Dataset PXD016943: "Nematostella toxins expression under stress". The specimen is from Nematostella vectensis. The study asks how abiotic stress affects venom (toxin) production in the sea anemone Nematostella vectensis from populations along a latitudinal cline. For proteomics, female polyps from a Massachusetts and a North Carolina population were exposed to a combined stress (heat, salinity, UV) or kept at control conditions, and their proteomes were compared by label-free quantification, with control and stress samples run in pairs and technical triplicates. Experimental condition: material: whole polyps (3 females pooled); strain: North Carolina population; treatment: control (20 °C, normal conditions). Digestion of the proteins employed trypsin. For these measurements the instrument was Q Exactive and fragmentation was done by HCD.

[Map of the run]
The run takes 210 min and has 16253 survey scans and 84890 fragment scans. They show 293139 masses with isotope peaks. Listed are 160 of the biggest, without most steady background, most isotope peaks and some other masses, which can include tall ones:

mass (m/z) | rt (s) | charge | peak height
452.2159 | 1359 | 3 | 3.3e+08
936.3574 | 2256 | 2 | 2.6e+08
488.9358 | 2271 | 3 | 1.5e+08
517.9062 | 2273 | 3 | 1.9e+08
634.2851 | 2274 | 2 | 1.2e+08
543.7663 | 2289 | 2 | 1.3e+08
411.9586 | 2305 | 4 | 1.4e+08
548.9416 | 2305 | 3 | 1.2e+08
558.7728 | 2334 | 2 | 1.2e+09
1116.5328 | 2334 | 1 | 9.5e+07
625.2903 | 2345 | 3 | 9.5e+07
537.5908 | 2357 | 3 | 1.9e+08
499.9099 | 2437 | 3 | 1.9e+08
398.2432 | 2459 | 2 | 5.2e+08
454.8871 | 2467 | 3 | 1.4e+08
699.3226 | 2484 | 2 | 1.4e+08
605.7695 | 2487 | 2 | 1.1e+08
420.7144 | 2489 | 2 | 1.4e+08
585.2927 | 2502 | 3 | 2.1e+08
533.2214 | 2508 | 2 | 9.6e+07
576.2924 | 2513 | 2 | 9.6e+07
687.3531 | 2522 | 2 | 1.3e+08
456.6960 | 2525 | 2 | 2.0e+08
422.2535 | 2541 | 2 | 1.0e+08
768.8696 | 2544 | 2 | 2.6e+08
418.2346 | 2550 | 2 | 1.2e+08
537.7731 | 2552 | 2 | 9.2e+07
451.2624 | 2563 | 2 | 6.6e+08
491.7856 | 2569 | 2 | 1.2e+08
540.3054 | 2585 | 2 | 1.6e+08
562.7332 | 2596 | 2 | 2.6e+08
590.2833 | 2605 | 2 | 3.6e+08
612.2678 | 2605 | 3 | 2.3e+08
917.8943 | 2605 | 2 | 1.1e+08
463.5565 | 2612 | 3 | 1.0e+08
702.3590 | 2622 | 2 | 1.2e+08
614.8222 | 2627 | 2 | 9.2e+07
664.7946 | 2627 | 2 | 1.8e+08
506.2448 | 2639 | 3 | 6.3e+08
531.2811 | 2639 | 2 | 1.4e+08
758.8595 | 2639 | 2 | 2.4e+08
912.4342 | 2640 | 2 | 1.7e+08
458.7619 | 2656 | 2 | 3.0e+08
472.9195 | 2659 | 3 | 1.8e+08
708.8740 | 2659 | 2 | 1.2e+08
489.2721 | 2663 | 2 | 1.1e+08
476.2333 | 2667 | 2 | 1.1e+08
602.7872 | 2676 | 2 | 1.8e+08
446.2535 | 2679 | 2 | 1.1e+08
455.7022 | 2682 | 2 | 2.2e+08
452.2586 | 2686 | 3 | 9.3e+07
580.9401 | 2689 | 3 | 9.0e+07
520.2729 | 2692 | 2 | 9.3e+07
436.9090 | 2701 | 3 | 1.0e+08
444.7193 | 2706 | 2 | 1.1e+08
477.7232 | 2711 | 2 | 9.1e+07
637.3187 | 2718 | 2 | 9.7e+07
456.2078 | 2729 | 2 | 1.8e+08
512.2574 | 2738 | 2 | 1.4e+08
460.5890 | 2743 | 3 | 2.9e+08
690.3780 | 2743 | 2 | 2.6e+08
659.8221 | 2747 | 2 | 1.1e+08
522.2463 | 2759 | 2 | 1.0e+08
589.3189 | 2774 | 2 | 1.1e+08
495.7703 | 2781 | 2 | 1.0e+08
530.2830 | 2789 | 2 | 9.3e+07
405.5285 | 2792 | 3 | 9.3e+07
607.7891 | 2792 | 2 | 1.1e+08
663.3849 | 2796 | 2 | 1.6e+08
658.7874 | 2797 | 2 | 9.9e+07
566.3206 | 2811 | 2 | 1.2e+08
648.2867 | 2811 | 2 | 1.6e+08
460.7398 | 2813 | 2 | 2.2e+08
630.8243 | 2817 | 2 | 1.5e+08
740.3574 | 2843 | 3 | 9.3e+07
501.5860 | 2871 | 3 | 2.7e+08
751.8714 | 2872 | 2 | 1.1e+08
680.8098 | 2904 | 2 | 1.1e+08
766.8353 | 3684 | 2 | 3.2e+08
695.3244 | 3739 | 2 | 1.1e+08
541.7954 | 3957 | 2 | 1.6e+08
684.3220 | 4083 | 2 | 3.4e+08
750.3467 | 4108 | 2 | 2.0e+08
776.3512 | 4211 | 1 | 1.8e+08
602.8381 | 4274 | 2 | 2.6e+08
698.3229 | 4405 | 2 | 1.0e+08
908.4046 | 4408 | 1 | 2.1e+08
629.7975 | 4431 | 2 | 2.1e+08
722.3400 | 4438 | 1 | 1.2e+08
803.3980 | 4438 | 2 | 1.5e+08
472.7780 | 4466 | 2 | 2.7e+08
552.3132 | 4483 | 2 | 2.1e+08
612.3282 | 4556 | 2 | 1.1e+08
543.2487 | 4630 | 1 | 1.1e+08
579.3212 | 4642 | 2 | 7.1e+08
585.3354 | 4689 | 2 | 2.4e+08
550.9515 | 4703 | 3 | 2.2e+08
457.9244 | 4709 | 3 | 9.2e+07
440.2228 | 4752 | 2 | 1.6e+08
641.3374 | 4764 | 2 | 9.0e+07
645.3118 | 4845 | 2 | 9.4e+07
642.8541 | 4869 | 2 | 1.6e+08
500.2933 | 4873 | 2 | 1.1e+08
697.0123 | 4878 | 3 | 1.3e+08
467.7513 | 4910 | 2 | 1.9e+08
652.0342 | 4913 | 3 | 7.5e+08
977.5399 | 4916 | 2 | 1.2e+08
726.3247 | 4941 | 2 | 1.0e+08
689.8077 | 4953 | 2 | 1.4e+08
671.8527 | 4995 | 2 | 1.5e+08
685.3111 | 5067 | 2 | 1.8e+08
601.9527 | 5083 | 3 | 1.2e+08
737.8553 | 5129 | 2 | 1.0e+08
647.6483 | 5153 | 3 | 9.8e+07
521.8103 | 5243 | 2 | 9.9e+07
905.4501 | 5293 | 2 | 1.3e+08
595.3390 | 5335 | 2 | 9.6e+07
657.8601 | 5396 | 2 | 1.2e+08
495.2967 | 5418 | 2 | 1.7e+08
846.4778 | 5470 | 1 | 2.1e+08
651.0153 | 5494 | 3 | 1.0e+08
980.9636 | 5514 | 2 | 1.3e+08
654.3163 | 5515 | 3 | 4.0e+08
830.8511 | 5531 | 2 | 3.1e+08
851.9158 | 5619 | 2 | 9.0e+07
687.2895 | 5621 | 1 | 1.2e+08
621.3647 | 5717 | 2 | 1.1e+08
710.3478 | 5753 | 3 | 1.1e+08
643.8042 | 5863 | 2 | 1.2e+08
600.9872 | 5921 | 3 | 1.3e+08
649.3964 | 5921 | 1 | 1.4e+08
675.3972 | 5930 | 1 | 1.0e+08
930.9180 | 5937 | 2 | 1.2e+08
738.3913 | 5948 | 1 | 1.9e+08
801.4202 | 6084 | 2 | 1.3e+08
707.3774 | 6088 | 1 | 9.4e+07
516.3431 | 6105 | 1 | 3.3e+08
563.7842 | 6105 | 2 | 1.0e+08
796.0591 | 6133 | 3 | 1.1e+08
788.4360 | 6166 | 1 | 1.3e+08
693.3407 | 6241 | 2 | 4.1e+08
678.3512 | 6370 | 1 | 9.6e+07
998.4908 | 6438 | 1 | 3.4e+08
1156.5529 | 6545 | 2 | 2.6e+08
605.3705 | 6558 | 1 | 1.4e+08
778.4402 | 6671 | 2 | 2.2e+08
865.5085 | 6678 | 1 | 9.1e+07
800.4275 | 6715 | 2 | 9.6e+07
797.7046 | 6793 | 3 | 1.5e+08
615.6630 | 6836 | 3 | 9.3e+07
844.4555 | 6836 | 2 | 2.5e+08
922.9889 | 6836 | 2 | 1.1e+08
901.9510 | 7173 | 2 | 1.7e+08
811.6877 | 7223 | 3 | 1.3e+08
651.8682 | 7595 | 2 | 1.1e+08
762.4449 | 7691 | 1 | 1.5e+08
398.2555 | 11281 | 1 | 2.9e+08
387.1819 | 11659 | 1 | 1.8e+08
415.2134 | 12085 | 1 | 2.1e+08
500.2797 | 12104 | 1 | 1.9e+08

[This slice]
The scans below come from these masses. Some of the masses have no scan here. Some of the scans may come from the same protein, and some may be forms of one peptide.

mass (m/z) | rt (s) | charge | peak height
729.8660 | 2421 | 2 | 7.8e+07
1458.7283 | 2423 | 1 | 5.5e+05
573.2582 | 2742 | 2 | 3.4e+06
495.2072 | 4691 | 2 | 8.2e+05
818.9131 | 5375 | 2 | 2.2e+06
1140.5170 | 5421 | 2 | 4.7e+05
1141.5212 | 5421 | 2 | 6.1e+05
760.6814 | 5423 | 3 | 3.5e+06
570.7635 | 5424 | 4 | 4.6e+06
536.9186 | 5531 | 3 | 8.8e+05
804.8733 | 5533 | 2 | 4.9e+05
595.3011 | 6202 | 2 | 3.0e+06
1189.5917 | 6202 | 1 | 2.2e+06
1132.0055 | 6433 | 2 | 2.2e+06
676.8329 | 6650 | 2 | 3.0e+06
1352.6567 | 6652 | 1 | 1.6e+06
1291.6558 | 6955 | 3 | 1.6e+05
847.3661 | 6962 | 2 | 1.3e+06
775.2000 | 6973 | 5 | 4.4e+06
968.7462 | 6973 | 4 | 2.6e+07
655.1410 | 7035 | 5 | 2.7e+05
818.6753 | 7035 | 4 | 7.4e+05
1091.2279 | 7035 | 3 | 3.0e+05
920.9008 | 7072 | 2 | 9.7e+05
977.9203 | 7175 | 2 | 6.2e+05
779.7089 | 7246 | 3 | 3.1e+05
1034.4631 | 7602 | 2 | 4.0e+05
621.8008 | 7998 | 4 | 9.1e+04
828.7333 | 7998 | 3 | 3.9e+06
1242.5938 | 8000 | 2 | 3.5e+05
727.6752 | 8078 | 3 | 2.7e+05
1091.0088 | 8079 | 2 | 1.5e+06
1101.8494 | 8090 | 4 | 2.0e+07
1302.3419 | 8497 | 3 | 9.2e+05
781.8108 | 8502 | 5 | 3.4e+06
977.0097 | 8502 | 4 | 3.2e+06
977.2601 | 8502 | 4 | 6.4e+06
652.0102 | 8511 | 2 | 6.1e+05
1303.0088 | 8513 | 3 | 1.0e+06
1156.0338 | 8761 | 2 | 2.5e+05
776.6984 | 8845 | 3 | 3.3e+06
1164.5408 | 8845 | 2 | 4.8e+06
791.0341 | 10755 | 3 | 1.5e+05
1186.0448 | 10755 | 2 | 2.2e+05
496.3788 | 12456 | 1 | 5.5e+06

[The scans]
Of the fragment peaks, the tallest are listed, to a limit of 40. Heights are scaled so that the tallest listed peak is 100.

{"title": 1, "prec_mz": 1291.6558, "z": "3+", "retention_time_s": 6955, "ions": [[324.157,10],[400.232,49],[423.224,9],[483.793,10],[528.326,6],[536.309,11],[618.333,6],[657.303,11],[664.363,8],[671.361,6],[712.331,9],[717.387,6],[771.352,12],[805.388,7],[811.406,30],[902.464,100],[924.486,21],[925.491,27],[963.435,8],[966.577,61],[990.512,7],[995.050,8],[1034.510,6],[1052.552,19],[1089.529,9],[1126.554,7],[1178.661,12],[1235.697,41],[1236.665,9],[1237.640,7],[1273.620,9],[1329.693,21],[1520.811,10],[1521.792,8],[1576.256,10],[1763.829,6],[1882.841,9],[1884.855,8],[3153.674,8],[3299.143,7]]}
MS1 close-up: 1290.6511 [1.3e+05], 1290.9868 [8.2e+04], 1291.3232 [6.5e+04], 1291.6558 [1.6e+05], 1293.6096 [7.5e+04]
Labelled peaks:
400.23	y4
483.79	y9²⁺
528.33	y5
771.35	b14²⁺
966.58	y9
1178.66	y11
1235.70	y12
1520.81	y15
Candidate: IDITFN(deam)DGDNVQHAINDPTAVVADVGPDPEVLKPGAR with an M+2 precursor - long shot, 25% or IDITFNDGDN(deam)VQHAINDPTAVVADVGPDPEVLKPGAR with an M+2 precursor - long shot, 20% or IDITFNDGDNVQ(deam)HAINDPTAVVADVGPDPEVLKPGAR with an M+2 precursor - long shot, 5% or other - toss-up, 50%

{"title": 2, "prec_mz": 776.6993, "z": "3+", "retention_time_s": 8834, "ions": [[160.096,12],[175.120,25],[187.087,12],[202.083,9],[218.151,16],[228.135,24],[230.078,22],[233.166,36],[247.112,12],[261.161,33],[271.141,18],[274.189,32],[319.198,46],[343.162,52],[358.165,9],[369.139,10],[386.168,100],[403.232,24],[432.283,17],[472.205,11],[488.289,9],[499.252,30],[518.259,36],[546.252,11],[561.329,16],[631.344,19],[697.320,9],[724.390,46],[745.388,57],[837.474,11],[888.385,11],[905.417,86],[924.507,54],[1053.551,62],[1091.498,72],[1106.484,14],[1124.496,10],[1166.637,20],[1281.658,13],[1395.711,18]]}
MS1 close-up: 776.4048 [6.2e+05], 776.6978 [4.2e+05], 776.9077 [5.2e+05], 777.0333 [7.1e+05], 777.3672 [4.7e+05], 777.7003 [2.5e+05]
Labelled peaks:
175.12	y1
228.14	int LN
233.17	a2
261.16	b2
274.19	y2
343.16	int NLD
358.17	int LDE
403.23	y3
472.21	int NLDE
488.29	b4
518.26	y4
546.25	y8²⁺
631.34	y5
745.39	y6
888.39	y7-NH3
905.42	y7
1091.50	y8
1106.48	b10-H2O
1124.50	b10
Candidate: FLLNFDDGDSIWC(cam)NLDEVR - near certain, 99%

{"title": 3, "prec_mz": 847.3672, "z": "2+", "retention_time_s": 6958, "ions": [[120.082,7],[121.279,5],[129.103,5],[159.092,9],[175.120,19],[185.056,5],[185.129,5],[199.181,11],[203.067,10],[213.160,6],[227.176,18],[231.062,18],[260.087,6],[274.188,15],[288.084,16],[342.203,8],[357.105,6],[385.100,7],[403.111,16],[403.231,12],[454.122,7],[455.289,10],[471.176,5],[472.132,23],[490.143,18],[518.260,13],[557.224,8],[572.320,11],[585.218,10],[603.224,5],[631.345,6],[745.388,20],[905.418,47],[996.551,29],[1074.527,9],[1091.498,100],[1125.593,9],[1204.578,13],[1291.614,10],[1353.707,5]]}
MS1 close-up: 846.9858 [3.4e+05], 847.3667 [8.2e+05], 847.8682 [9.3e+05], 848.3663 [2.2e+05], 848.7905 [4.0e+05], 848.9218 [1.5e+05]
Against scan 2, the neutral mass is about 634.36 Da lighter. Shared peaks include scan 2's y1, y2, y3, y4, y5, y6, y7 and y8. Shifted by that mass: that scan's b10 to 490.14 (b5 here).
Labelled peaks:
159.09	imm. W
175.12	y1
203.07	a2
231.06	b2
260.09	a3
274.19	y2
288.08	b3
385.10	b4-H2O
403.11	b4
403.23	y3
472.13	b5-H2O
490.14	b5
518.26	y4
585.22	b6-H2O
603.22	b6
631.35	y5
745.39	y6
905.42	y7
1091.50	y8
1204.58	y9
1291.61	y10
Candidate: DDGDSIWC(cam)NLDEVR - near certain, 99%

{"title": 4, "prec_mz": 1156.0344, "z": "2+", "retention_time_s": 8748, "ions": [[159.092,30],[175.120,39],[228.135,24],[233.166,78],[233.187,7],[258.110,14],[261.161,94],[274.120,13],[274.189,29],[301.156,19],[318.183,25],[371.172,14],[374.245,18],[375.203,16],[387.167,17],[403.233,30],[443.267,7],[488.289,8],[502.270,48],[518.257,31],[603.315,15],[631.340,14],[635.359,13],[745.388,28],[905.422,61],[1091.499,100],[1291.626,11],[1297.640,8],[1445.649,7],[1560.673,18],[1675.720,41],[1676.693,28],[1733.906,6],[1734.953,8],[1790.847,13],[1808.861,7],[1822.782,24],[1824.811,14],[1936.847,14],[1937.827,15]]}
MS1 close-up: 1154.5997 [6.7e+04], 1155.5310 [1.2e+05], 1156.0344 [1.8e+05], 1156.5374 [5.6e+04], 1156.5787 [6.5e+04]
Labelled peaks: nothing assigned
Candidate: unassigned

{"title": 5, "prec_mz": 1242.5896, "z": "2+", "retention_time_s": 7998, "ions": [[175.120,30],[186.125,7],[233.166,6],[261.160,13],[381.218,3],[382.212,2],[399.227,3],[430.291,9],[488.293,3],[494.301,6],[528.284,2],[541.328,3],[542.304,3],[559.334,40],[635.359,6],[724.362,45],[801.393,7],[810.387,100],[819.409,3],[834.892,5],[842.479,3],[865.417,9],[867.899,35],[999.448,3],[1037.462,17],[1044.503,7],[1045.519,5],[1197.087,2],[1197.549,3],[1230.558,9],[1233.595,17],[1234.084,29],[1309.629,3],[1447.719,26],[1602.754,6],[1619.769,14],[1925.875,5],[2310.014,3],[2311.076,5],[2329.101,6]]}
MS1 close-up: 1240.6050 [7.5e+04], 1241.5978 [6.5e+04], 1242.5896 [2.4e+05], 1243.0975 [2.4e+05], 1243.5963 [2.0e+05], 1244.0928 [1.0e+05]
Against scan 2, this peptide measures about 156.09 Da heavier. Shared peaks include scan 2's b2, b4 and y1. Moved by the same mass: that scan's y3 to 559.33 (y4 here).
Labelled peaks:
175.12	y1
233.17	a2
261.16	b2
430.29	y3
488.29	b4
541.33	y4-H2O
542.30	y4-NH3
559.33	y4
635.36	b5
724.36	y11²⁺
810.39	y13²⁺
865.42	b7
867.90	y14²⁺
1037.46	b9
1044.50	y8-NH3
1233.60	parent-H2O²⁺
1234.08	parent-NH3²⁺
1447.72	y11
1602.75	y13-NH3
1619.77	y13
Candidate: FLLNFDDGDSIWC(cam)NLDEVRR - very likely, 90%

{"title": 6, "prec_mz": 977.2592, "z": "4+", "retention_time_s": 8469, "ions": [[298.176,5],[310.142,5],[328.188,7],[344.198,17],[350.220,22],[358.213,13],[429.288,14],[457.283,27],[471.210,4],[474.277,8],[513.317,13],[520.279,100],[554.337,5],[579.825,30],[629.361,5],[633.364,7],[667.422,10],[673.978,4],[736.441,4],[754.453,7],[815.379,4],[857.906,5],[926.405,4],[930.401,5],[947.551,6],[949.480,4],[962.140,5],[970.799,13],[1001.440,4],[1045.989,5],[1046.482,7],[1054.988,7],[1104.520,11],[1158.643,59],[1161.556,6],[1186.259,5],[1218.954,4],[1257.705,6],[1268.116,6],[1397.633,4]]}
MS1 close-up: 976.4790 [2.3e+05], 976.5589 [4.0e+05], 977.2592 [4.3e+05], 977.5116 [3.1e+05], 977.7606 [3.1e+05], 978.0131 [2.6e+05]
Labelled peaks:
328.19	int IVD
350.22	b3
474.28	y9²⁺
513.32	y5
579.83	y11²⁺
629.36	y12²⁺
926.41	b17²⁺
947.55	y9
1045.99	b20-H2O²⁺
1046.48	b20-NH3²⁺
1054.99	b20²⁺
1104.52	b21²⁺
1158.64	y11
1218.95	y35³⁺
1257.71	y12
1268.12	b24²⁺
Candidate: IHVTFDDGDNISHDLGDVSAVIVDLVPNPTHVPIGAR with an M+1 precursor - very likely, 90%

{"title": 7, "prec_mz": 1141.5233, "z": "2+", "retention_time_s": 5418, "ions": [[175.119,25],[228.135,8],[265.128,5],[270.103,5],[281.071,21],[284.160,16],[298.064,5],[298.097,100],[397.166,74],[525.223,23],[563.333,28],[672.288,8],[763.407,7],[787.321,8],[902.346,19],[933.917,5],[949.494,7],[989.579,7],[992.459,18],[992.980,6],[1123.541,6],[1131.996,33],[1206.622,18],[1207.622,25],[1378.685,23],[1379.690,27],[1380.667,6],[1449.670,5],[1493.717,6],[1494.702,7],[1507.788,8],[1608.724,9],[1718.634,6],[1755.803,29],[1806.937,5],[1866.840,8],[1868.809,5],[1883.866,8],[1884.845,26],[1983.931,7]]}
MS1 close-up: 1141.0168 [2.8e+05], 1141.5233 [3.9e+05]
Labelled peaks:
175.12	y1
228.14	int VQ
270.10	a2
298.10	b2
397.17	b3
525.22	b4
563.33	y5
672.29	b5
763.41	y7
787.32	b6
902.35	b7
933.92	y16-NH3²⁺
949.49	y8
1132.00	parent-NH3²⁺
1206.62	y10
1207.62	y10 iso1
1378.69	y12
1379.69	y12 iso1
1493.72	y13
1608.72	y14
1755.80	y15
1866.84	y16-NH3
1883.87	y16
Candidate: C(cam)HVQFDDGDKEWAEAGFIR with an M+2 precursor - near certain, 99%

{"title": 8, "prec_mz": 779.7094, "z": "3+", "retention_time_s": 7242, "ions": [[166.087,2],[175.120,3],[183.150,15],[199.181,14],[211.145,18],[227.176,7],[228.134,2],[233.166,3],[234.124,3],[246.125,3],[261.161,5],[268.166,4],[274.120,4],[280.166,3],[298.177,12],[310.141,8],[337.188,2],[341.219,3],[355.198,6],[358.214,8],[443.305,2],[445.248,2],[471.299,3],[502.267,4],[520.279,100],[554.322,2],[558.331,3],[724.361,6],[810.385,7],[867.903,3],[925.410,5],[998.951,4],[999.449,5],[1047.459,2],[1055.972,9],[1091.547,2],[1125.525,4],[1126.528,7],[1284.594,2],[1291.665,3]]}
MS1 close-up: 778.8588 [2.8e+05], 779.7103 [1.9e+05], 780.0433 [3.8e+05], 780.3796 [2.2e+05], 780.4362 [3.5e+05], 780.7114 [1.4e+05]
Against scan 5, this peptide measures about 147.06 Da lighter. The peaks in common include scan 5's y1, y11²⁺, y13²⁺ and y14²⁺.
Labelled peaks:
175.12	y1
199.18	a2
227.18	b2
280.17	y4²⁺
341.22	b3
724.36	y11²⁺
810.39	y13²⁺
867.90	y14²⁺
925.41	y15²⁺
998.95	y16²⁺
999.45	y16²⁺ iso1
1047.46	y17-NH3²⁺
1055.97	y17²⁺
Candidate: LLNFDDGDSIWC(cam)NLDEVRR - very likely, 90%

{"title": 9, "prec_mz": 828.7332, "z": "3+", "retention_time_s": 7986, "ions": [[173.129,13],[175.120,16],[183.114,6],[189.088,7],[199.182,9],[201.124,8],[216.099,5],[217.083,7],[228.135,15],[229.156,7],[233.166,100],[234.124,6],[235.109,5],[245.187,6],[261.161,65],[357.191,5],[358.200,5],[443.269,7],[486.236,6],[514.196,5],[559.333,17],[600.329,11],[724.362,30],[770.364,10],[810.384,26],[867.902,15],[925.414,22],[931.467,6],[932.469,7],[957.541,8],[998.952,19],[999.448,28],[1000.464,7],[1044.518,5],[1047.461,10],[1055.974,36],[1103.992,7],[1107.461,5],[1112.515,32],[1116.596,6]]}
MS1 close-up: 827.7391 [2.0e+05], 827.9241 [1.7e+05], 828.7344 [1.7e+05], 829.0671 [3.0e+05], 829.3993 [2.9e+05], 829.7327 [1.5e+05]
The same neutral mass as scan 5, in a different charge state and at about the same time. Shared peaks include that scan's b2, y1, y4, y11²⁺, y13²⁺ and y14²⁺.
Labelled peaks:
173.13	int SI-CO
175.12	y1
183.11	int SI-H2O
201.12	int SI
228.14	int LN
233.17	a2
261.16	b2
559.33	y4
724.36	y11²⁺
810.38	y13²⁺
867.90	y14²⁺
925.41	y15²⁺
998.95	y16²⁺
999.45	y16²⁺ iso1
1047.46	y17-NH3²⁺
1055.97	y17²⁺
1103.99	y18-NH3²⁺
1107.46	b10-NH3
1112.52	y18²⁺
Candidate: FLLNFDDGDSIWC(cam)NLDEVRR - very likely, 90%

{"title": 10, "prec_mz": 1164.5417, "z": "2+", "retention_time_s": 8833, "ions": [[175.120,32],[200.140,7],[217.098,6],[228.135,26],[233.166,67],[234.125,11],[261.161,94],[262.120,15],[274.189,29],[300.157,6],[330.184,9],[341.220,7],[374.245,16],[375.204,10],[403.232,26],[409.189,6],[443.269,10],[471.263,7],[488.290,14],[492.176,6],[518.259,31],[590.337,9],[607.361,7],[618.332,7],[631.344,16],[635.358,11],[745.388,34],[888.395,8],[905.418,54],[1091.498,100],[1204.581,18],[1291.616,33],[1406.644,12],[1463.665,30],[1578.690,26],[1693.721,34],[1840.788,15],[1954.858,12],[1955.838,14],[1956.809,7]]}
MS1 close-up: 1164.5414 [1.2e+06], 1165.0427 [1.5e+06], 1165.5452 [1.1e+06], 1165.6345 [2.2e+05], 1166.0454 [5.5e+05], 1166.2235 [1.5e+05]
The same neutral mass as scan 2, in a different charge state and at about the same time. Recurring here: that scan's y1, y2, y3, y4, y5, y6, y7 and y8.
Labelled peaks:
175.12	y1
200.14	int LN-CO
228.14	int LN
233.17	a2
234.13	int NF-CO
261.16	b2
262.12	int NF
274.19	y2
341.22	int LLN
374.25	b3
375.20	int LNF
403.23	y3
471.26	b4-NH3
488.29	b4
492.18	int NFDD
518.26	y4
607.36	a5
618.33	b5-NH3
631.34	y5
635.36	b5
745.39	y6
888.40	y7-NH3
905.42	y7
1091.50	y8
1204.58	y9
1291.62	y10
1406.64	y11
1463.67	y12
1578.69	y13
1693.72	y14
1840.79	y15
Candidate: FLLNFDDGDSIWC(cam)NLDEVR - near certain, 99%

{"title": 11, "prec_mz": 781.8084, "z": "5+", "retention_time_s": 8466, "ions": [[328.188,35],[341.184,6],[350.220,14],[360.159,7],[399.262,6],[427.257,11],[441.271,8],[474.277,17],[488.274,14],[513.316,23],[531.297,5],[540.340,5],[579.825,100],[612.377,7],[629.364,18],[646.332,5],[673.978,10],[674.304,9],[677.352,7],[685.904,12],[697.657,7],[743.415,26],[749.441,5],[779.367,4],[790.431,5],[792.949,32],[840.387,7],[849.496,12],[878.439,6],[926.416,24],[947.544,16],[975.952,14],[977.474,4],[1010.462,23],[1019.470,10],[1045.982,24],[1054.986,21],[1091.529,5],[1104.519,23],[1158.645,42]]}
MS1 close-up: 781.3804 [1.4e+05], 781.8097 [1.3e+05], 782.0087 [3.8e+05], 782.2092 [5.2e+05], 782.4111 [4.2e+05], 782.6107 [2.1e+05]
Labelled peaks:
328.19	int IVD
350.22	b3
427.26	int VIVD
441.27	int IVDL
474.28	y9²⁺
513.32	y5
531.30	y10²⁺
579.83	y11²⁺
612.38	y6
629.36	y12²⁺
646.33	int PNPTHV
685.90	y13²⁺
743.42	y14²⁺
749.44	y7
792.95	y15²⁺
840.39	b15²⁺
849.50	y16²⁺
926.42	b17²⁺
947.54	y9
975.95	b18²⁺
1010.46	b19-H2O²⁺
1019.47	b19²⁺
1045.98	b20-H2O²⁺
1054.99	b20²⁺
1104.52	b21²⁺
1158.65	y11
Candidate: IHVTFDDGDNISHDLGDVSAVIVDLVPNPTHVPIGAR - very likely, 90%

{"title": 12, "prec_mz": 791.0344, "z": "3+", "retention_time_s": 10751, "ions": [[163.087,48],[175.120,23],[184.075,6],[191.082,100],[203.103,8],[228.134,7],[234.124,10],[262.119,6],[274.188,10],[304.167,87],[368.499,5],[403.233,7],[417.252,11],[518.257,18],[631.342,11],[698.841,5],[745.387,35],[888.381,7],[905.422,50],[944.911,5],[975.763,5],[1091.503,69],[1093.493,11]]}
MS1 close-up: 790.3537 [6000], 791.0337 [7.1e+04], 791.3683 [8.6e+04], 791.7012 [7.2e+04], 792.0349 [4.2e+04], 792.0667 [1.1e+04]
Compared with scan 2, this peptide measures about 43.01 Da heavier. Recurring here: that scan's y1, y2, y3, y4, y5, y6, y7 and y8. Moved by the same mass: scan 2's b2 to 304.17.
Labelled peaks:
163.09	a1
175.12	y1
191.08	b1
228.13	int LN
234.12	int NF-CO
262.12	int NF
274.19	y2
304.17	b2
403.23	y3
417.25	b3
518.26	y4
631.34	y5
745.39	y6
888.38	y7-NH3
905.42	y7
1091.50	y8
Candidate: (carb)-FLLNFDDGDSIWC(cam)NLDEVR - very likely, 90%

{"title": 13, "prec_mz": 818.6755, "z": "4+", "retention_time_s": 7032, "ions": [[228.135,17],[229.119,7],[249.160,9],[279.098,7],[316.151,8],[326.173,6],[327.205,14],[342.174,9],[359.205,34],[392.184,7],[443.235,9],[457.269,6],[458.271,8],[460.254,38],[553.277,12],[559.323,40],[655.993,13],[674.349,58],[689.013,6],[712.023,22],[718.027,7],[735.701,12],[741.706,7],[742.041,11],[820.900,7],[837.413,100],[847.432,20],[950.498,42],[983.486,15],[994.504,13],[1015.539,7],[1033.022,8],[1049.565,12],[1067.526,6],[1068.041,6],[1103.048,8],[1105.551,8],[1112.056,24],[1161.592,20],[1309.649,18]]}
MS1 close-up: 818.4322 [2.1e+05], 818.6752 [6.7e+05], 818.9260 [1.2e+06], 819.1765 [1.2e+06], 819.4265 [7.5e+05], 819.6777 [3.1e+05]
Labelled peaks:
229.12	b2
279.10	int YD
316.15	int DVT
326.17	int DPL
359.21	y3
392.18	int IYD
460.25	y4
559.32	y5
655.99	b17³⁺
674.35	y6
689.01	b18³⁺
718.03	b19³⁺
741.71	b20³⁺
742.04	b20³⁺ iso1
820.90	b14²⁺
837.41	y7
950.50	y8
983.49	b17²⁺
1033.02	b18²⁺
1049.57	y9
1067.53	b19-H2O²⁺
1103.05	b20-H2O²⁺
1112.06	b20²⁺
1161.59	b21²⁺
Candidate: IDIKFDDGDKIQHDPLDVSAVIYDVTPSR - very likely, 90%

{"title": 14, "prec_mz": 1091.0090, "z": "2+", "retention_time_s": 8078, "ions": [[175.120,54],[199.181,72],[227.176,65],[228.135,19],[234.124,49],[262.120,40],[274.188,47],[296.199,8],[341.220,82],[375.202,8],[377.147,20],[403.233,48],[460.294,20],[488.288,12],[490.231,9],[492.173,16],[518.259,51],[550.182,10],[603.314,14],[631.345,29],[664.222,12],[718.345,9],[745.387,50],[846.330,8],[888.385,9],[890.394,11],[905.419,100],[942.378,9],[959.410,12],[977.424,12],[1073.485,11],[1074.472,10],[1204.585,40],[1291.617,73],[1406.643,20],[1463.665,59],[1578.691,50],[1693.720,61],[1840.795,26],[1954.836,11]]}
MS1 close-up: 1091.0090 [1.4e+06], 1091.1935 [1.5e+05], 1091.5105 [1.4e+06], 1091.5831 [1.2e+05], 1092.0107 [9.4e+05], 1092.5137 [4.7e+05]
Relative to scan 10, this peptide measures about 147.07 Da lighter. The peaks in common include scan 10's y7, y9, y10, y11, y12, y13, y14 and y15. Moved by the same mass: scan 10's b3 to 227.18 (b2 here), b4 to 341.22 (b3 here), b5 to 488.29 (b4 here).
Labelled peaks:
175.12	y1
199.18	a2
227.18	b2
228.14	int LN
234.12	int NF-CO
262.12	int NF
274.19	y2
341.22	b3
375.20	int LNF
377.15	int NFD
403.23	y3
460.29	a4
488.29	b4
490.23	int LNFD
492.17	int NFDD
518.26	y4
603.31	b5
631.35	y5
718.35	b6
745.39	y6
888.39	y7-NH3
890.39	b8
905.42	y7
959.41	b9-H2O
977.42	b9
1073.49	b10-NH3
1074.47	y8-NH3
1204.59	y9
1291.62	y10
1406.64	y11
1463.67	y12
1578.69	y13
1693.72	y14
1840.80	y15
1954.84	y16
Candidate: LLNFDDGDSIWC(cam)NLDEVR - near certain, 99%

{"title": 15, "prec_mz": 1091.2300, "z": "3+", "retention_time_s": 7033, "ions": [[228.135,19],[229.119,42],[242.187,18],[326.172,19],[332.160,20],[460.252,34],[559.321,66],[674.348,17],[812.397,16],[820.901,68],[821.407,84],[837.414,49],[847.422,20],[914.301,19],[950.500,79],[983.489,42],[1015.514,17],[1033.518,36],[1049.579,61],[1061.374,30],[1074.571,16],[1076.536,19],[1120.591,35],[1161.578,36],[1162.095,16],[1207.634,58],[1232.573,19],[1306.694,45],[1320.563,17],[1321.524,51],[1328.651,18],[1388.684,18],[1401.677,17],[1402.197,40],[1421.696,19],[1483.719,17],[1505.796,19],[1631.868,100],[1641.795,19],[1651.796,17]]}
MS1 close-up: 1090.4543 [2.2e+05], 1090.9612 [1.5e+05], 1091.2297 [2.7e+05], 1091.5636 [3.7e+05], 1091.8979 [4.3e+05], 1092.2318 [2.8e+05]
Same neutral mass as scan 13, in a different charge state and at about the same time. The peaks in common include that scan's b17²⁺, b21²⁺, y4, y5, y6, y7, y8 and y9.
Labelled peaks:
229.12	b2
242.19	int IK
326.17	int DPL
460.25	y4
559.32	y5
674.35	y6
812.40	b14-NH3²⁺
820.90	b14²⁺
821.41	b14²⁺ iso1
837.41	y7
847.42	b7
950.50	y8
983.49	b17²⁺
1049.58	y9
1076.54	b19²⁺
1120.59	y10
1161.58	b21²⁺
1207.63	y11
1306.69	y12
1401.68	y25²⁺
1631.87	y15
Candidate: IDIKFDDGDKIQHDPLDVSAVIYDVTPSR - near certain, 99%

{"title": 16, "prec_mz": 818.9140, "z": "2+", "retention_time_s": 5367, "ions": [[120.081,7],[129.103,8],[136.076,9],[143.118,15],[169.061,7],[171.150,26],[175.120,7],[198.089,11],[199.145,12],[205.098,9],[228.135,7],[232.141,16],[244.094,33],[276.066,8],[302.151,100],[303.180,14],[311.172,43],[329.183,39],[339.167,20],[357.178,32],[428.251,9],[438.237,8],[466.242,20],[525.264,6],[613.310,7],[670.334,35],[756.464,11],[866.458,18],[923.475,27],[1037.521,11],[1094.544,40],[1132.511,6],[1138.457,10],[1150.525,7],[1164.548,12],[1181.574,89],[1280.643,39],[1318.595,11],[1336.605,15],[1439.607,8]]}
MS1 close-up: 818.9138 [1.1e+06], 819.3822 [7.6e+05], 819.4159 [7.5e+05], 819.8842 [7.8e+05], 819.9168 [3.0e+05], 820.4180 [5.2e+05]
Labelled peaks:
120.08	imm. F
136.08	imm. Y
169.06	b2-H2O
175.12	y1
205.10	int GF
228.14	int GGI
232.14	y2
244.09	b3
303.18	y3
311.17	int GPVG
329.18	a4
339.17	b4-H2O
357.18	b4
438.24	b5-H2O
466.24	y4
525.26	b6-H2O
613.31	y5
670.33	y6
866.46	y8
923.48	y9
1037.52	y10
1094.54	y11
1164.55	y12-NH3
1181.57	y12
1280.64	y13
Candidate: EGGIVSGNGPVGFYAGR - near certain, 99%

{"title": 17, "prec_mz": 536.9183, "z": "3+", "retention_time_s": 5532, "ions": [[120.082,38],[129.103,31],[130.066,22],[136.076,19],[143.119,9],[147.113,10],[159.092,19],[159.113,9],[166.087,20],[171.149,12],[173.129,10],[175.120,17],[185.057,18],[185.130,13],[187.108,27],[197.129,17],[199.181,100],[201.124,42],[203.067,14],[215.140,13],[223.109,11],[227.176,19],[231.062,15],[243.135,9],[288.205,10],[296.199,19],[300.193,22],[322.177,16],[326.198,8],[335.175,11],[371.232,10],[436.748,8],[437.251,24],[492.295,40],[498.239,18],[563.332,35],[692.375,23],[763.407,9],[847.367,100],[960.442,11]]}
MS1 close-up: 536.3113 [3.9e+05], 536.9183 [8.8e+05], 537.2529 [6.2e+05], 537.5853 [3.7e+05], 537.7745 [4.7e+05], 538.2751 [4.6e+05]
Labelled peaks:
120.08	imm. F
159.09	imm. W
175.12	y1
203.07	a2
231.06	b2
288.21	y2
492.30	y4
563.33	y5
692.38	y6
763.41	y7
Candidate: DDGDKEWAEAGFIR - near certain, 99%

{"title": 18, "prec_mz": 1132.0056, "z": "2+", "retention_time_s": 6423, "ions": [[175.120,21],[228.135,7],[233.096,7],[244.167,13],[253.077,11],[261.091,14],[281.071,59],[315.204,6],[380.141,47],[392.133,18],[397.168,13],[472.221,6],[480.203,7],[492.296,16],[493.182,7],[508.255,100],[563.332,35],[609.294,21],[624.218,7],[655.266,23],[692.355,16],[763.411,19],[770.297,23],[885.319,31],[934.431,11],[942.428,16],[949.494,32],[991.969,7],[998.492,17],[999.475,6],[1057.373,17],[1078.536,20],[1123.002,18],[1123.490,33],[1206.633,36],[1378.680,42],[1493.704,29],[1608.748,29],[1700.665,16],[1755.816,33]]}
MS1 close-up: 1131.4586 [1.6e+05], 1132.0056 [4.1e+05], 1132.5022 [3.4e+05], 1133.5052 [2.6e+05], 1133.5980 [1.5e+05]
Against scan 17, this peptide measures about 654.26 Da heavier. Shared peaks include scan 17's y1, y4, y5 and y7. Shifted by that mass: that scan's b2 to 885.32 (b7 here).
Labelled peaks:
175.12	y1
228.14	int VQ
253.08	a2
281.07	b2
380.14	b3
492.30	y4
563.33	y5
655.27	b5
763.41	y7
770.30	b6
885.32	b7
942.43	y16²⁺
949.49	y8
991.97	y17²⁺
1057.37	b9
1078.54	y9
1123.00	parent-H2O²⁺
1123.49	parent-NH3²⁺
1206.63	y10
1378.68	y12
1493.70	y13
1608.75	y14
1700.67	b14
1755.82	y15
Candidate: C(pyrocam)HVQFDDGDKEWAEAGFIR - likely, 75% or other - long shot, 25%

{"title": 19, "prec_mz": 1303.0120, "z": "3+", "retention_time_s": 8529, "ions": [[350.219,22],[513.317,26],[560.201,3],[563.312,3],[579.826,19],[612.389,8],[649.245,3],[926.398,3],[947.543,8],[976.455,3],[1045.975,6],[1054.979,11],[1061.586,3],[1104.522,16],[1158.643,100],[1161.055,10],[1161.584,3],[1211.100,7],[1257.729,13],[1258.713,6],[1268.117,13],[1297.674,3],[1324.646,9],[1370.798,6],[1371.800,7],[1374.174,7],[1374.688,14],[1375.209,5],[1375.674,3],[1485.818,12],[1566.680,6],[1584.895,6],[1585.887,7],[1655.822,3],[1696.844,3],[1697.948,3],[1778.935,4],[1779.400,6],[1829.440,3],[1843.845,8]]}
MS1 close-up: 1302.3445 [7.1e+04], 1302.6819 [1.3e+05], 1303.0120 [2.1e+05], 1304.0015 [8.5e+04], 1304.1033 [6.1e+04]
Labelled peaks:
350.22	b3
513.32	y5
579.83	y11²⁺
612.39	y6
926.40	b17²⁺
947.54	y9
1045.98	b20-H2O²⁺
1054.98	b20²⁺
1061.59	y10
1104.52	b21²⁺
1158.64	y11
1161.06	b22²⁺
1257.73	y12
1268.12	b24²⁺
1324.65	b25²⁺
1370.80	y13
1371.80	y13 iso1
1374.17	b26²⁺
1374.69	b26²⁺ iso1
1485.82	y14
1566.68	b14
1584.90	y15
1585.89	y15 iso1
1696.84	b32²⁺
1697.95	y16
Candidate: IHVTFDDGDNISHDLGDVSAVIVDLVPNPTHVPIGAR with an M+2 precursor - very likely, 90%

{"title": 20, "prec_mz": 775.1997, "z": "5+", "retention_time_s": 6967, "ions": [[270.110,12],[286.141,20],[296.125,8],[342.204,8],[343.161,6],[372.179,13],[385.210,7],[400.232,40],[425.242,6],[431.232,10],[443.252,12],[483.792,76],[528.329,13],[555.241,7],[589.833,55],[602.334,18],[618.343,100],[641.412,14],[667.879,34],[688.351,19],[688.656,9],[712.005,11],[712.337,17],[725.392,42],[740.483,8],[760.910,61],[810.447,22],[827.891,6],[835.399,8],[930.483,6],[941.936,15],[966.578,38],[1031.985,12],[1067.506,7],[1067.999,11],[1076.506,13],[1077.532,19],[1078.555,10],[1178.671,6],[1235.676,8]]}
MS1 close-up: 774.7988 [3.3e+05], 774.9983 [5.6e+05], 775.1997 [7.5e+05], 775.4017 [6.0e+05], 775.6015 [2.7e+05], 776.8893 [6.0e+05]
Labelled peaks:
270.11	int GPD
286.14	int VAD
342.20	b3
343.16	int IND
385.21	int VVAD
400.23	y4
425.24	b4-H2O
443.25	b4
483.79	y9²⁺
528.33	y5
589.83	y11²⁺
618.34	y12²⁺
641.41	y6
667.88	y13²⁺
725.39	y14²⁺
740.48	y7
760.91	y15²⁺
810.45	y16²⁺
941.94	b17²⁺
966.58	y9
1031.99	b19-H2O²⁺
1067.51	b20-H2O²⁺
1068.00	b20-NH3²⁺
1076.51	b20²⁺
1235.68	y12
Candidate: IDITFNDGDNVQHAINDPTAVVADVGPDPEVLKPGAR with an M+2 precursor - very likely, 90%

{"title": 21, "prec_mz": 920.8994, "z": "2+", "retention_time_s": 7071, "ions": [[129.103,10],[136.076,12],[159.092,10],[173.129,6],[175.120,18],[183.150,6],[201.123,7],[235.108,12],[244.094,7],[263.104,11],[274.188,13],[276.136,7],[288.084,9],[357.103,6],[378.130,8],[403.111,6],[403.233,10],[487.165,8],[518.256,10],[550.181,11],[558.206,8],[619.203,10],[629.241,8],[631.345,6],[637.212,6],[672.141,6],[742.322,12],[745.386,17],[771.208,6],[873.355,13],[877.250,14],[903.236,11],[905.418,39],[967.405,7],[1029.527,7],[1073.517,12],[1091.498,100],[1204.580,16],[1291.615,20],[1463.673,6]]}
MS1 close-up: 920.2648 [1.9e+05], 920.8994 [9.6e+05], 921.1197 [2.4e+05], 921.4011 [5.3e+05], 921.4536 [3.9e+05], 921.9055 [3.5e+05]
Relative to scan 3, this peptide measures about 147.06 Da heavier. The peaks in common include scan 3's y3, y4, y5, y6, y7, y8, y9 and y10. Moved by the same mass: scan 3's b2 to 378.13 (b3 here), b4 to 550.18 (b5 here), b5 to 637.21 (b6 here).
Labelled peaks:
159.09	imm. W
173.13	int SI-CO
175.12	y1
201.12	int SI
235.11	a2
263.10	b2
274.19	y2
288.08	int DDG
378.13	b3
403.11	int DDGD
403.23	y3
518.26	y4
550.18	b5
619.20	b6-H2O
631.35	y5
637.21	b6
745.39	y6
905.42	y7
1091.50	y8
1204.58	y9
1291.62	y10
1463.67	y12
Candidate: FDDGDSIWC(cam)NLDEVR - near certain, 99%

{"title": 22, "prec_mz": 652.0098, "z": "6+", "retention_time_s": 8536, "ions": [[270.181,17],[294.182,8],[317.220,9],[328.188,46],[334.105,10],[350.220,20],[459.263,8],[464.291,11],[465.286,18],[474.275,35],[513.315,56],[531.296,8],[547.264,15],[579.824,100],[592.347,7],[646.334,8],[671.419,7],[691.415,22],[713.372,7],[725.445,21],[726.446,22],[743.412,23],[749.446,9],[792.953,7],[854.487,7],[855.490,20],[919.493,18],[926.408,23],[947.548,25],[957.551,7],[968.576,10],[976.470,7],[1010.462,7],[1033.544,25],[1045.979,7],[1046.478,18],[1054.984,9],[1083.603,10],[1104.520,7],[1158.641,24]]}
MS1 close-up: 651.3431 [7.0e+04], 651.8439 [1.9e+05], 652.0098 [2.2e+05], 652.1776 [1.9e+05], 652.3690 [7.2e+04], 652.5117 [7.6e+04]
Labelled peaks:
328.19	int IVD
350.22	b3
474.28	y9²⁺
513.32	y5
531.30	y10²⁺
547.26	int PNPTH
579.82	y11²⁺
646.33	int PNPTHV
713.37	b6
743.41	y14²⁺
749.45	y7
792.95	y15²⁺
926.41	b17²⁺
947.55	y9
1010.46	b19-H2O²⁺
1045.98	b20-H2O²⁺
1046.48	b20-NH3²⁺
1054.98	b20²⁺
1104.52	b21²⁺
1158.64	y11
Candidate: IHVTFDDGDNISHDLGDVSAVIVDLVPNPTHVPIGAR with an M+2 precursor - very likely, 90%

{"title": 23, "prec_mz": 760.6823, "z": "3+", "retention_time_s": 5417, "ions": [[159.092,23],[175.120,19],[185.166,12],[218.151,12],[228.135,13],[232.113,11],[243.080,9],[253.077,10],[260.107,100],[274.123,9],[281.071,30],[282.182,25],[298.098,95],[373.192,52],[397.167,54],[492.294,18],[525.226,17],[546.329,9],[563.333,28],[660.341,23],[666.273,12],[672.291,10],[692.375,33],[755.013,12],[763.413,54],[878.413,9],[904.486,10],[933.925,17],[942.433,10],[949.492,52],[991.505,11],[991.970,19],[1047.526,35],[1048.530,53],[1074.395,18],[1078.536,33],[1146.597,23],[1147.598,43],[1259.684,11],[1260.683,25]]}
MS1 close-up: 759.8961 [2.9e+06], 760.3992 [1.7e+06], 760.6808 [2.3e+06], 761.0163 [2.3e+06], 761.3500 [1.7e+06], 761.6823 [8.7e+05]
Compared with scan 17, the neutral mass is about 671.29 Da heavier. Recurring here: scan 17's y1, y4, y5, y6 and y7.
Labelled peaks:
159.09	imm. W
175.12	y1
228.14	int VQ
298.10	b2
397.17	b3
492.29	y4
525.23	b4
563.33	y5
666.27	b11²⁺
672.29	b5
692.38	y6
763.41	y7
878.41	y15²⁺
933.93	y16-NH3²⁺
942.43	y16²⁺
949.49	y8
991.97	y17²⁺
1074.40	b9
1078.54	y9
Candidate: C(cam)HVQFDDGDKEWAEAGFIR - near certain, 99%

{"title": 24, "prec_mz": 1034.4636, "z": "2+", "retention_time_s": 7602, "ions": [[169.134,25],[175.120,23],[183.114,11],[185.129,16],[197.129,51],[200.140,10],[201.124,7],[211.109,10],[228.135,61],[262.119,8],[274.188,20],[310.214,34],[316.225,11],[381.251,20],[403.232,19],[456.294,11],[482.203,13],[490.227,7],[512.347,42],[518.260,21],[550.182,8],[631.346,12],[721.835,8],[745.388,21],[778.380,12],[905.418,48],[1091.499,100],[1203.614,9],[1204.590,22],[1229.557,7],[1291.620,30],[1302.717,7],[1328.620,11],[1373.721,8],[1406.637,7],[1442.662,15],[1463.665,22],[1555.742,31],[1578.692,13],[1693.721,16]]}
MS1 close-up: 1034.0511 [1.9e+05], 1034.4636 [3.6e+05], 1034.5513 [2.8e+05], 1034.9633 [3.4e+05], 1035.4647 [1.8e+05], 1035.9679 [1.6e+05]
Against scan 14, the neutral mass is about 113.09 Da lighter. Shared peaks include scan 14's y6, y7, y9, y10, y11, y12, y13 and y14. Shifted by that mass: scan 14's b3 to 228.14 (b2 here), b5 to 490.23 (b4 here).
Labelled peaks:
175.12	y1
183.11	int SI-H2O
200.14	a2
201.12	int SI
211.11	b2-NH3
228.14	b2
262.12	int NF
274.19	y2
403.23	y3
490.23	b4
518.26	y4
631.35	y5
745.39	y6
905.42	y7
1091.50	y8
1204.59	y9
1291.62	y10
1406.64	y11
1463.67	y12
1578.69	y13
1693.72	y14
Candidate: LNFDDGDSIWC(cam)NLDEVR - near certain, 99%

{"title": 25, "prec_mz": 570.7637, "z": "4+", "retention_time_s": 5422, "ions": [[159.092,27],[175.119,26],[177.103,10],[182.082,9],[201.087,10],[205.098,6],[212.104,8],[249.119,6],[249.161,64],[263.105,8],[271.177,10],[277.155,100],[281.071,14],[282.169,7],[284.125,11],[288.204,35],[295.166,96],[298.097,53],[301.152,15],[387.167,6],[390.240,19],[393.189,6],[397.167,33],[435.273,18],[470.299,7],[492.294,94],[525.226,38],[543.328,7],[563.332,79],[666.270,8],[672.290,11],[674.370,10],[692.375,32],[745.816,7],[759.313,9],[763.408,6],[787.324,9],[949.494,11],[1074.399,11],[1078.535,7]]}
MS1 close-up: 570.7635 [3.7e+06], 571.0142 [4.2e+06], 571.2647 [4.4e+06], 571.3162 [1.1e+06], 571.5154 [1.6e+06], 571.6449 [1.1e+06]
The same neutral mass as scan 23, at another charge and at about the same time. The peaks in common include scan 23's b11²⁺, y1, y4, y5, y6, y7, y8 and y9.
Labelled peaks:
159.09	imm. W
175.12	y1
177.10	int GF-CO
201.09	int AE
205.10	int GF
263.11	int FD
271.18	y2-NH3
282.17	y5²⁺
288.20	y2
298.10	b2
301.15	int GDK
387.17	int EWA
397.17	b3
435.27	y3
492.29	y4
525.23	b4
563.33	y5
666.27	b11²⁺
672.29	b5
674.37	y6-H2O
692.38	y6
759.31	b12²⁺
763.41	y7
787.32	b6
949.49	y8
1074.40	b9
1078.54	y9
Candidate: C(cam)HVQFDDGDKEWAEAGFIR - near certain, 99%

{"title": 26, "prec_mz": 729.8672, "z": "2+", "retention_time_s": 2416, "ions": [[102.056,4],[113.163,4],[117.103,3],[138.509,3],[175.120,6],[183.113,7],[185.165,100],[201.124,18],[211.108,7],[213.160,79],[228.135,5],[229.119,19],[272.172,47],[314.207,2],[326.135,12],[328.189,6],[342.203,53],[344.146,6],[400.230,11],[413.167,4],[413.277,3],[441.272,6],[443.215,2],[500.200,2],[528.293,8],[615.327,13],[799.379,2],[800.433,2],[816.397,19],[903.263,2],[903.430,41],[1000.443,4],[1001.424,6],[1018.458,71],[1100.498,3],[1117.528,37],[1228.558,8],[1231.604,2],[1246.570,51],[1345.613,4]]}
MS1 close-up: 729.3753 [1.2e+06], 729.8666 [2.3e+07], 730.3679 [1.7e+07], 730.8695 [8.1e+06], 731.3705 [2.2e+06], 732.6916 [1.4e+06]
Labelled peaks:
102.06	imm. E
175.12	y1
185.17	a2
201.12	int VE-CO
211.11	int VE-H2O
213.16	b2
229.12	int VE
272.17	y2
314.21	a3
326.14	int EVD-H2O
328.19	int VEV
342.20	b3
344.15	int EVD
400.23	y3
413.28	a4
441.27	b4
443.22	y8-H2O²⁺
528.29	y4
615.33	y5
799.38	y7-NH3
816.40	y7
903.43	y8
1000.44	y9-H2O
1001.42	y9-NH3
1018.46	y9
1100.50	y10-NH3
1117.53	y10
1228.56	y11-H2O
1246.57	y11
Candidate: IVEVDSSNSQQPR - near certain, 99%

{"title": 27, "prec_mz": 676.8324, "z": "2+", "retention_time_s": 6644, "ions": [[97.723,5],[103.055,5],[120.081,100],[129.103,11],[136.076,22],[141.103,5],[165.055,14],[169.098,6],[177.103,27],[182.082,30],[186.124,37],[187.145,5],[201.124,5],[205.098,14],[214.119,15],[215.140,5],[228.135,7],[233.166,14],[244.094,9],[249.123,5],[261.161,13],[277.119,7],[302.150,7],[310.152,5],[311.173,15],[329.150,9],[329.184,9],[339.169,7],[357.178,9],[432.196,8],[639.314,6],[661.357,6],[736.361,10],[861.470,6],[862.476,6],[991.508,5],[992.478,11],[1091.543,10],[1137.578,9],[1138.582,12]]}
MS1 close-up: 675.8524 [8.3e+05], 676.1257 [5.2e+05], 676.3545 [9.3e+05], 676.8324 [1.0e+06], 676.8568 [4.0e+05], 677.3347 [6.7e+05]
Relative to scan 16, the neutral mass is about 284.16 Da lighter. Shared peaks include that scan's b3 and b4. Shifted by that mass: scan 16's y4 to 182.08 (y1 here), y5 to 329.15 (y2 here), y9 to 639.31 (y6 here).
Labelled peaks:
120.08	imm. F
136.08	imm. Y
182.08	y1
228.14	int GGI
244.09	b3
311.17	int GPVG
329.15	y2
329.18	a4
339.17	b4-H2O
357.18	b4
639.31	y6
Candidate: EGGIVSGNGPVGFY - very likely, 90%

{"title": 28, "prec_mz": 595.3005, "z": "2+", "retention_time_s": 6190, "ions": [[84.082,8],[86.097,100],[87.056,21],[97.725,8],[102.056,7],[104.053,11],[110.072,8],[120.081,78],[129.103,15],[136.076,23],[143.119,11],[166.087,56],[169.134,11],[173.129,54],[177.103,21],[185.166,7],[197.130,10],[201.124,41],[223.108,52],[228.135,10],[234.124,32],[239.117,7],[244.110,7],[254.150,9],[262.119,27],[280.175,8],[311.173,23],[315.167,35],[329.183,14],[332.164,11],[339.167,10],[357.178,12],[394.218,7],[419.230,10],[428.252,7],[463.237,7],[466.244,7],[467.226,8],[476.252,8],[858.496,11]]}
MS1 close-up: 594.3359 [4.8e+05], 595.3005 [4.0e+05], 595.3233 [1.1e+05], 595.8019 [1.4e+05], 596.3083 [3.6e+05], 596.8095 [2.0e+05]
Compared with scan 27, this peptide measures about 163.06 Da lighter. Recurring here: that scan's b4. Moved by the same mass: scan 27's y2 to 166.09 (y1 here), y6 to 476.25 (y5 here).
Labelled peaks:
86.10	imm. L/I
87.06	imm. N
102.06	a1
120.08	imm. F
166.09	y1
169.13	int PV-CO
197.13	int PV
223.11	y2
228.14	int GGI
254.15	int GPV
311.17	int GPVG
329.18	a4
339.17	b4-H2O
357.18	b4
419.23	y4
476.25	y5
Candidate: EGGIVSGNGPVGF - very likely, 90%

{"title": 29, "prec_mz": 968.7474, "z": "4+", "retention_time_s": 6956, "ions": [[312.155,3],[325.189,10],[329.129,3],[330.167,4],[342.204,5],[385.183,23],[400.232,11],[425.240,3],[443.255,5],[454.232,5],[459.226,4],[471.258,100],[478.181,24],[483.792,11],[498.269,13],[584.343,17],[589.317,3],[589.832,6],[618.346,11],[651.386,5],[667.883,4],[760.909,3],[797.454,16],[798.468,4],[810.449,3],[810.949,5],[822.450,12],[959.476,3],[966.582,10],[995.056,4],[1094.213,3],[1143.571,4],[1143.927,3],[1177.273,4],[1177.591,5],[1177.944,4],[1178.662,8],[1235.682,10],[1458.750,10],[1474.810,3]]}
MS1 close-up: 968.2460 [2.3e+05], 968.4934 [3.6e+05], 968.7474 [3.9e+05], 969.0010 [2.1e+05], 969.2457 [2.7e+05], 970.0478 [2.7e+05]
Labelled peaks:
312.16	int DIT-H2O
330.17	int DIT
342.20	b3
400.23	y4
425.24	b4-H2O
443.26	b4
483.79	y9²⁺
589.83	y11²⁺
618.35	y12²⁺
667.88	y13²⁺
760.91	y15²⁺
810.45	y16²⁺
810.95	y16²⁺ iso1
966.58	y9
1094.21	y32³⁺
1178.66	y11
1235.68	y12
Candidate: IDITFNDGDNVQHAINDPTAVVADVGPDPEVLKPGAR with an M+2 precursor - likely, 80% or other - long shot, 20%

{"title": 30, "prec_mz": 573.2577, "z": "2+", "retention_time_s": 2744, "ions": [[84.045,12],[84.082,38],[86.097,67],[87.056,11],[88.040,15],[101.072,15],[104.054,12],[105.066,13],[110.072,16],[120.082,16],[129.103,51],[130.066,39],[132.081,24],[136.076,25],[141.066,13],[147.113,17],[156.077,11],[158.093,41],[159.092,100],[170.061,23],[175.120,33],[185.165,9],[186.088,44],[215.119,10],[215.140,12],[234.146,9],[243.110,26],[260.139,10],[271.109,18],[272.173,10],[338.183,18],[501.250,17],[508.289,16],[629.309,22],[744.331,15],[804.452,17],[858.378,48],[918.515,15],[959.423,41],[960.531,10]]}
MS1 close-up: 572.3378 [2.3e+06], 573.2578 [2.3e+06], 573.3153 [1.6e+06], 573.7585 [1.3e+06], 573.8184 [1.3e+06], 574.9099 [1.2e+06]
Labelled peaks:
84.05	imm. Q-NH3
87.06	imm. N
88.04	imm. D
101.07	imm. Q
136.08	imm. Y
158.09	y1-NH3
159.09	imm. W
175.12	y1
260.14	a2
338.18	y2
501.25	y3
629.31	y4
744.33	y5
858.38	y6
959.42	y7
Candidate: WTNDQYYR - near certain, 99%

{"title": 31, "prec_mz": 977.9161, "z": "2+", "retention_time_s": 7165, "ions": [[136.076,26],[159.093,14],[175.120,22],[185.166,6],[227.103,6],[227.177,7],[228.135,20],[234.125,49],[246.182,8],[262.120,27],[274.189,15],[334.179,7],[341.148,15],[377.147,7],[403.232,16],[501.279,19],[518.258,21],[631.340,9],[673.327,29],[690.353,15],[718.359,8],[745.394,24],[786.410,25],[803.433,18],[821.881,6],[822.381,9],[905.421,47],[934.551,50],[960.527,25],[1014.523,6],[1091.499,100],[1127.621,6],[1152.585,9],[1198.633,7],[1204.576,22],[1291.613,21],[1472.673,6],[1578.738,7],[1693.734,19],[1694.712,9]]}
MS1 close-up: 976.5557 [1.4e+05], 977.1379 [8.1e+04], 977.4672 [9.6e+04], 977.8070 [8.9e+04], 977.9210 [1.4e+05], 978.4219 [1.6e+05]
Against scan 24, this peptide measures about 113.09 Da lighter. Recurring here: scan 24's y4, y5, y6, y7, y8, y9, y10 and y14.
Labelled peaks:
159.09	imm. W
175.12	y1
228.14	int NL
234.13	a2
262.12	b2
274.19	y2
377.15	b3
403.23	y3
518.26	y4
631.34	y5
745.39	y6
905.42	y7
1091.50	y8
1204.58	y9
1291.61	y10
1693.73	y14
Candidate: NFDDGDSIWC(cam)NLDEVR - very likely, 90%

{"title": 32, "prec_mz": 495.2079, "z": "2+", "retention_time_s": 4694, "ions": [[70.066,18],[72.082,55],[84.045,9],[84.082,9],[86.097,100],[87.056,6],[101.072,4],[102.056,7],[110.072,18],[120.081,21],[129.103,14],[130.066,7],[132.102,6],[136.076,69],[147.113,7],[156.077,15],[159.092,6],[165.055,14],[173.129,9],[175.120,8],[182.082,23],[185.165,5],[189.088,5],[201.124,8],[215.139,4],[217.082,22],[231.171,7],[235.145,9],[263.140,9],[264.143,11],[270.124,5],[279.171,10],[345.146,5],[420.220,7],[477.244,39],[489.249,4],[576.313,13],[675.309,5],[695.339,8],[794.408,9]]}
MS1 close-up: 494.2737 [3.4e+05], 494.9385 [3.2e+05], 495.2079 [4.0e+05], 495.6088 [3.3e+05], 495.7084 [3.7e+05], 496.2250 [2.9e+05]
Labelled peaks:
84.05	imm. Q-NH3
87.06	imm. N
101.07	imm. Q
136.08	imm. Y
159.09	imm. W
182.08	y1
270.12	b2-H2O
345.15	y2
Candidate: WTNDQYY - long shot, 35% or other - likely, 65%

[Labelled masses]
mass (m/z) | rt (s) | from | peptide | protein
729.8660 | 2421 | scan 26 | IVEVDSSNSQQPR | Tudor domain-containing protein (A7SWQ8)
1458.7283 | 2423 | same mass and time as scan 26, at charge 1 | IVEVDSSNSQQPR | Tudor domain-containing protein (A7SWQ8)
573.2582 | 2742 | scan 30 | WTNDQYYR | Tudor domain-containing protein (A7SWQ8)
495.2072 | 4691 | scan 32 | WTNDQYY (only a guess) | Tudor domain-containing protein (A7SWQ8), if the peptide is right
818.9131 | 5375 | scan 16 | EGGIVSGNGPVGFYAGR | Tudor domain-containing protein (A7SWQ8)
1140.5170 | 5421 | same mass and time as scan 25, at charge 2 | C(cam)HVQFDDGDKEWAEAGFIR | Tudor domain-containing protein (A7SWQ8)
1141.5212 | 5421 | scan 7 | C(cam)HVQFDDGDKEWAEAGFIR with an M+2 precursor | Tudor domain-containing protein (A7SWQ8)
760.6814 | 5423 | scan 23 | C(cam)HVQFDDGDKEWAEAGFIR | Tudor domain-containing protein (A7SWQ8)
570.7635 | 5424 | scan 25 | C(cam)HVQFDDGDKEWAEAGFIR | Tudor domain-containing protein (A7SWQ8)
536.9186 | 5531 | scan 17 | DDGDKEWAEAGFIR | Tudor domain-containing protein (A7SWQ8)
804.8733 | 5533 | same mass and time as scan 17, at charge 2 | DDGDKEWAEAGFIR | Tudor domain-containing protein (A7SWQ8)
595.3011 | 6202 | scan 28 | EGGIVSGNGPVGF | Tudor domain-containing protein (A7SWQ8)
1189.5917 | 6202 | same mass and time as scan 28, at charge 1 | EGGIVSGNGPVGF | Tudor domain-containing protein (A7SWQ8)
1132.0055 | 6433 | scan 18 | C(pyrocam)HVQFDDGDKEWAEAGFIR (uncertain) | Tudor domain-containing protein (A7SWQ8), if the peptide is right
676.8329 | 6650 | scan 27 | EGGIVSGNGPVGFY | Tudor domain-containing protein (A7SWQ8)
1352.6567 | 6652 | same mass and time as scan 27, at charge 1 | EGGIVSGNGPVGFY | Tudor domain-containing protein (A7SWQ8)
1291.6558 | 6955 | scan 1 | IDITFN(deam)DGDNVQHAINDPTAVVADVGPDPEVLKPGAR with an M+2 precursor (only a guess) | Tudor domain-containing protein (A7SWQ8), if the peptide is right
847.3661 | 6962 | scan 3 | DDGDSIWC(cam)NLDEVR | a variant or close relative of Tudor domain-containing protein (A7SWQ8)
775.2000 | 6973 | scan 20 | IDITFNDGDNVQHAINDPTAVVADVGPDPEVLKPGAR with an M+2 precursor | Tudor domain-containing protein (A7SWQ8)
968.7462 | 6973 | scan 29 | IDITFNDGDNVQHAINDPTAVVADVGPDPEVLKPGAR with an M+2 precursor (uncertain) | Tudor domain-containing protein (A7SWQ8), if the peptide is right
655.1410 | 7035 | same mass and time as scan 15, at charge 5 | IDIKFDDGDKIQHDPLDVSAVIYDVTPSR | Tudor domain-containing protein (A7SWQ8)
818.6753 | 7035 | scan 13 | IDIKFDDGDKIQHDPLDVSAVIYDVTPSR | Tudor domain-containing protein (A7SWQ8)
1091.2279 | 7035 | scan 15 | IDIKFDDGDKIQHDPLDVSAVIYDVTPSR | Tudor domain-containing protein (A7SWQ8)
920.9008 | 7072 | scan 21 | FDDGDSIWC(cam)NLDEVR | a variant or close relative of Tudor domain-containing protein (A7SWQ8)
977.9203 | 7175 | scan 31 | NFDDGDSIWC(cam)NLDEVR | a variant or close relative of Tudor domain-containing protein (A7SWQ8)
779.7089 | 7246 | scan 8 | LLNFDDGDSIWC(cam)NLDEVRR | a variant or close relative of Tudor domain-containing protein (A7SWQ8)
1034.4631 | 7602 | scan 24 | LNFDDGDSIWC(cam)NLDEVR | a variant or close relative of Tudor domain-containing protein (A7SWQ8)
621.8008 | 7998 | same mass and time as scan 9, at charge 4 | FLLNFDDGDSIWC(cam)NLDEVRR | a variant or close relative of Tudor domain-containing protein (A7SWQ8)
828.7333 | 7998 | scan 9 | FLLNFDDGDSIWC(cam)NLDEVRR | a variant or close relative of Tudor domain-containing protein (A7SWQ8)
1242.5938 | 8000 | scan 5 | FLLNFDDGDSIWC(cam)NLDEVRR | a variant or close relative of Tudor domain-containing protein (A7SWQ8)
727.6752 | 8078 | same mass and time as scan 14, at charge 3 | LLNFDDGDSIWC(cam)NLDEVR | a variant or close relative of Tudor domain-containing protein (A7SWQ8)
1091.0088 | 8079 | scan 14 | LLNFDDGDSIWC(cam)NLDEVR | a variant or close relative of Tudor domain-containing protein (A7SWQ8)
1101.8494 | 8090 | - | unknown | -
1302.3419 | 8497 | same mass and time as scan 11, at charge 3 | IHVTFDDGDNISHDLGDVSAVIVDLVPNPTHVPIGAR | a variant or close relative of Tudor domain-containing protein (A7SWQ8)
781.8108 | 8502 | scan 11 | IHVTFDDGDNISHDLGDVSAVIVDLVPNPTHVPIGAR | a variant or close relative of Tudor domain-containing protein (A7SWQ8)
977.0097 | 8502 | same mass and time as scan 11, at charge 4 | IHVTFDDGDNISHDLGDVSAVIVDLVPNPTHVPIGAR | a variant or close relative of Tudor domain-containing protein (A7SWQ8)
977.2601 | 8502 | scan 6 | IHVTFDDGDNISHDLGDVSAVIVDLVPNPTHVPIGAR with an M+1 precursor | a variant or close relative of Tudor domain-containing protein (A7SWQ8)
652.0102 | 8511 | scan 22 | IHVTFDDGDNISHDLGDVSAVIVDLVPNPTHVPIGAR with an M+2 precursor | a variant or close relative of Tudor domain-containing protein (A7SWQ8)
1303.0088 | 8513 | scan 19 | IHVTFDDGDNISHDLGDVSAVIVDLVPNPTHVPIGAR with an M+2 precursor | a variant or close relative of Tudor domain-containing protein (A7SWQ8)
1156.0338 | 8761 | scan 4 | unknown | -
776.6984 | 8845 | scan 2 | FLLNFDDGDSIWC(cam)NLDEVR | a variant or close relative of Tudor domain-containing protein (A7SWQ8)
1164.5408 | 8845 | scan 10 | FLLNFDDGDSIWC(cam)NLDEVR | a variant or close relative of Tudor domain-containing protein (A7SWQ8)
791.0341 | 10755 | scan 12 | (carb)-FLLNFDDGDSIWC(cam)NLDEVR | a variant or close relative of Tudor domain-containing protein (A7SWQ8)
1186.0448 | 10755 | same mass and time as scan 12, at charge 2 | (carb)-FLLNFDDGDSIWC(cam)NLDEVR | a variant or close relative of Tudor domain-containing protein (A7SWQ8)
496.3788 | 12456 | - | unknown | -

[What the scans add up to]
- Scans 2, 3, 5, 6, 7, 8, 9, 10, 11, 12, 13, 14, 15, 16, 17, 19, 20, 21, 22, 23, 24, 25, 26, 27, 28, 30 and 31: 18 peptides of Tudor domain-containing protein (NEMVEDRAFT_v1g247841, A7SWQ8) or of its close relatives. Scans 1, 18, 29 and 32 may belong here too.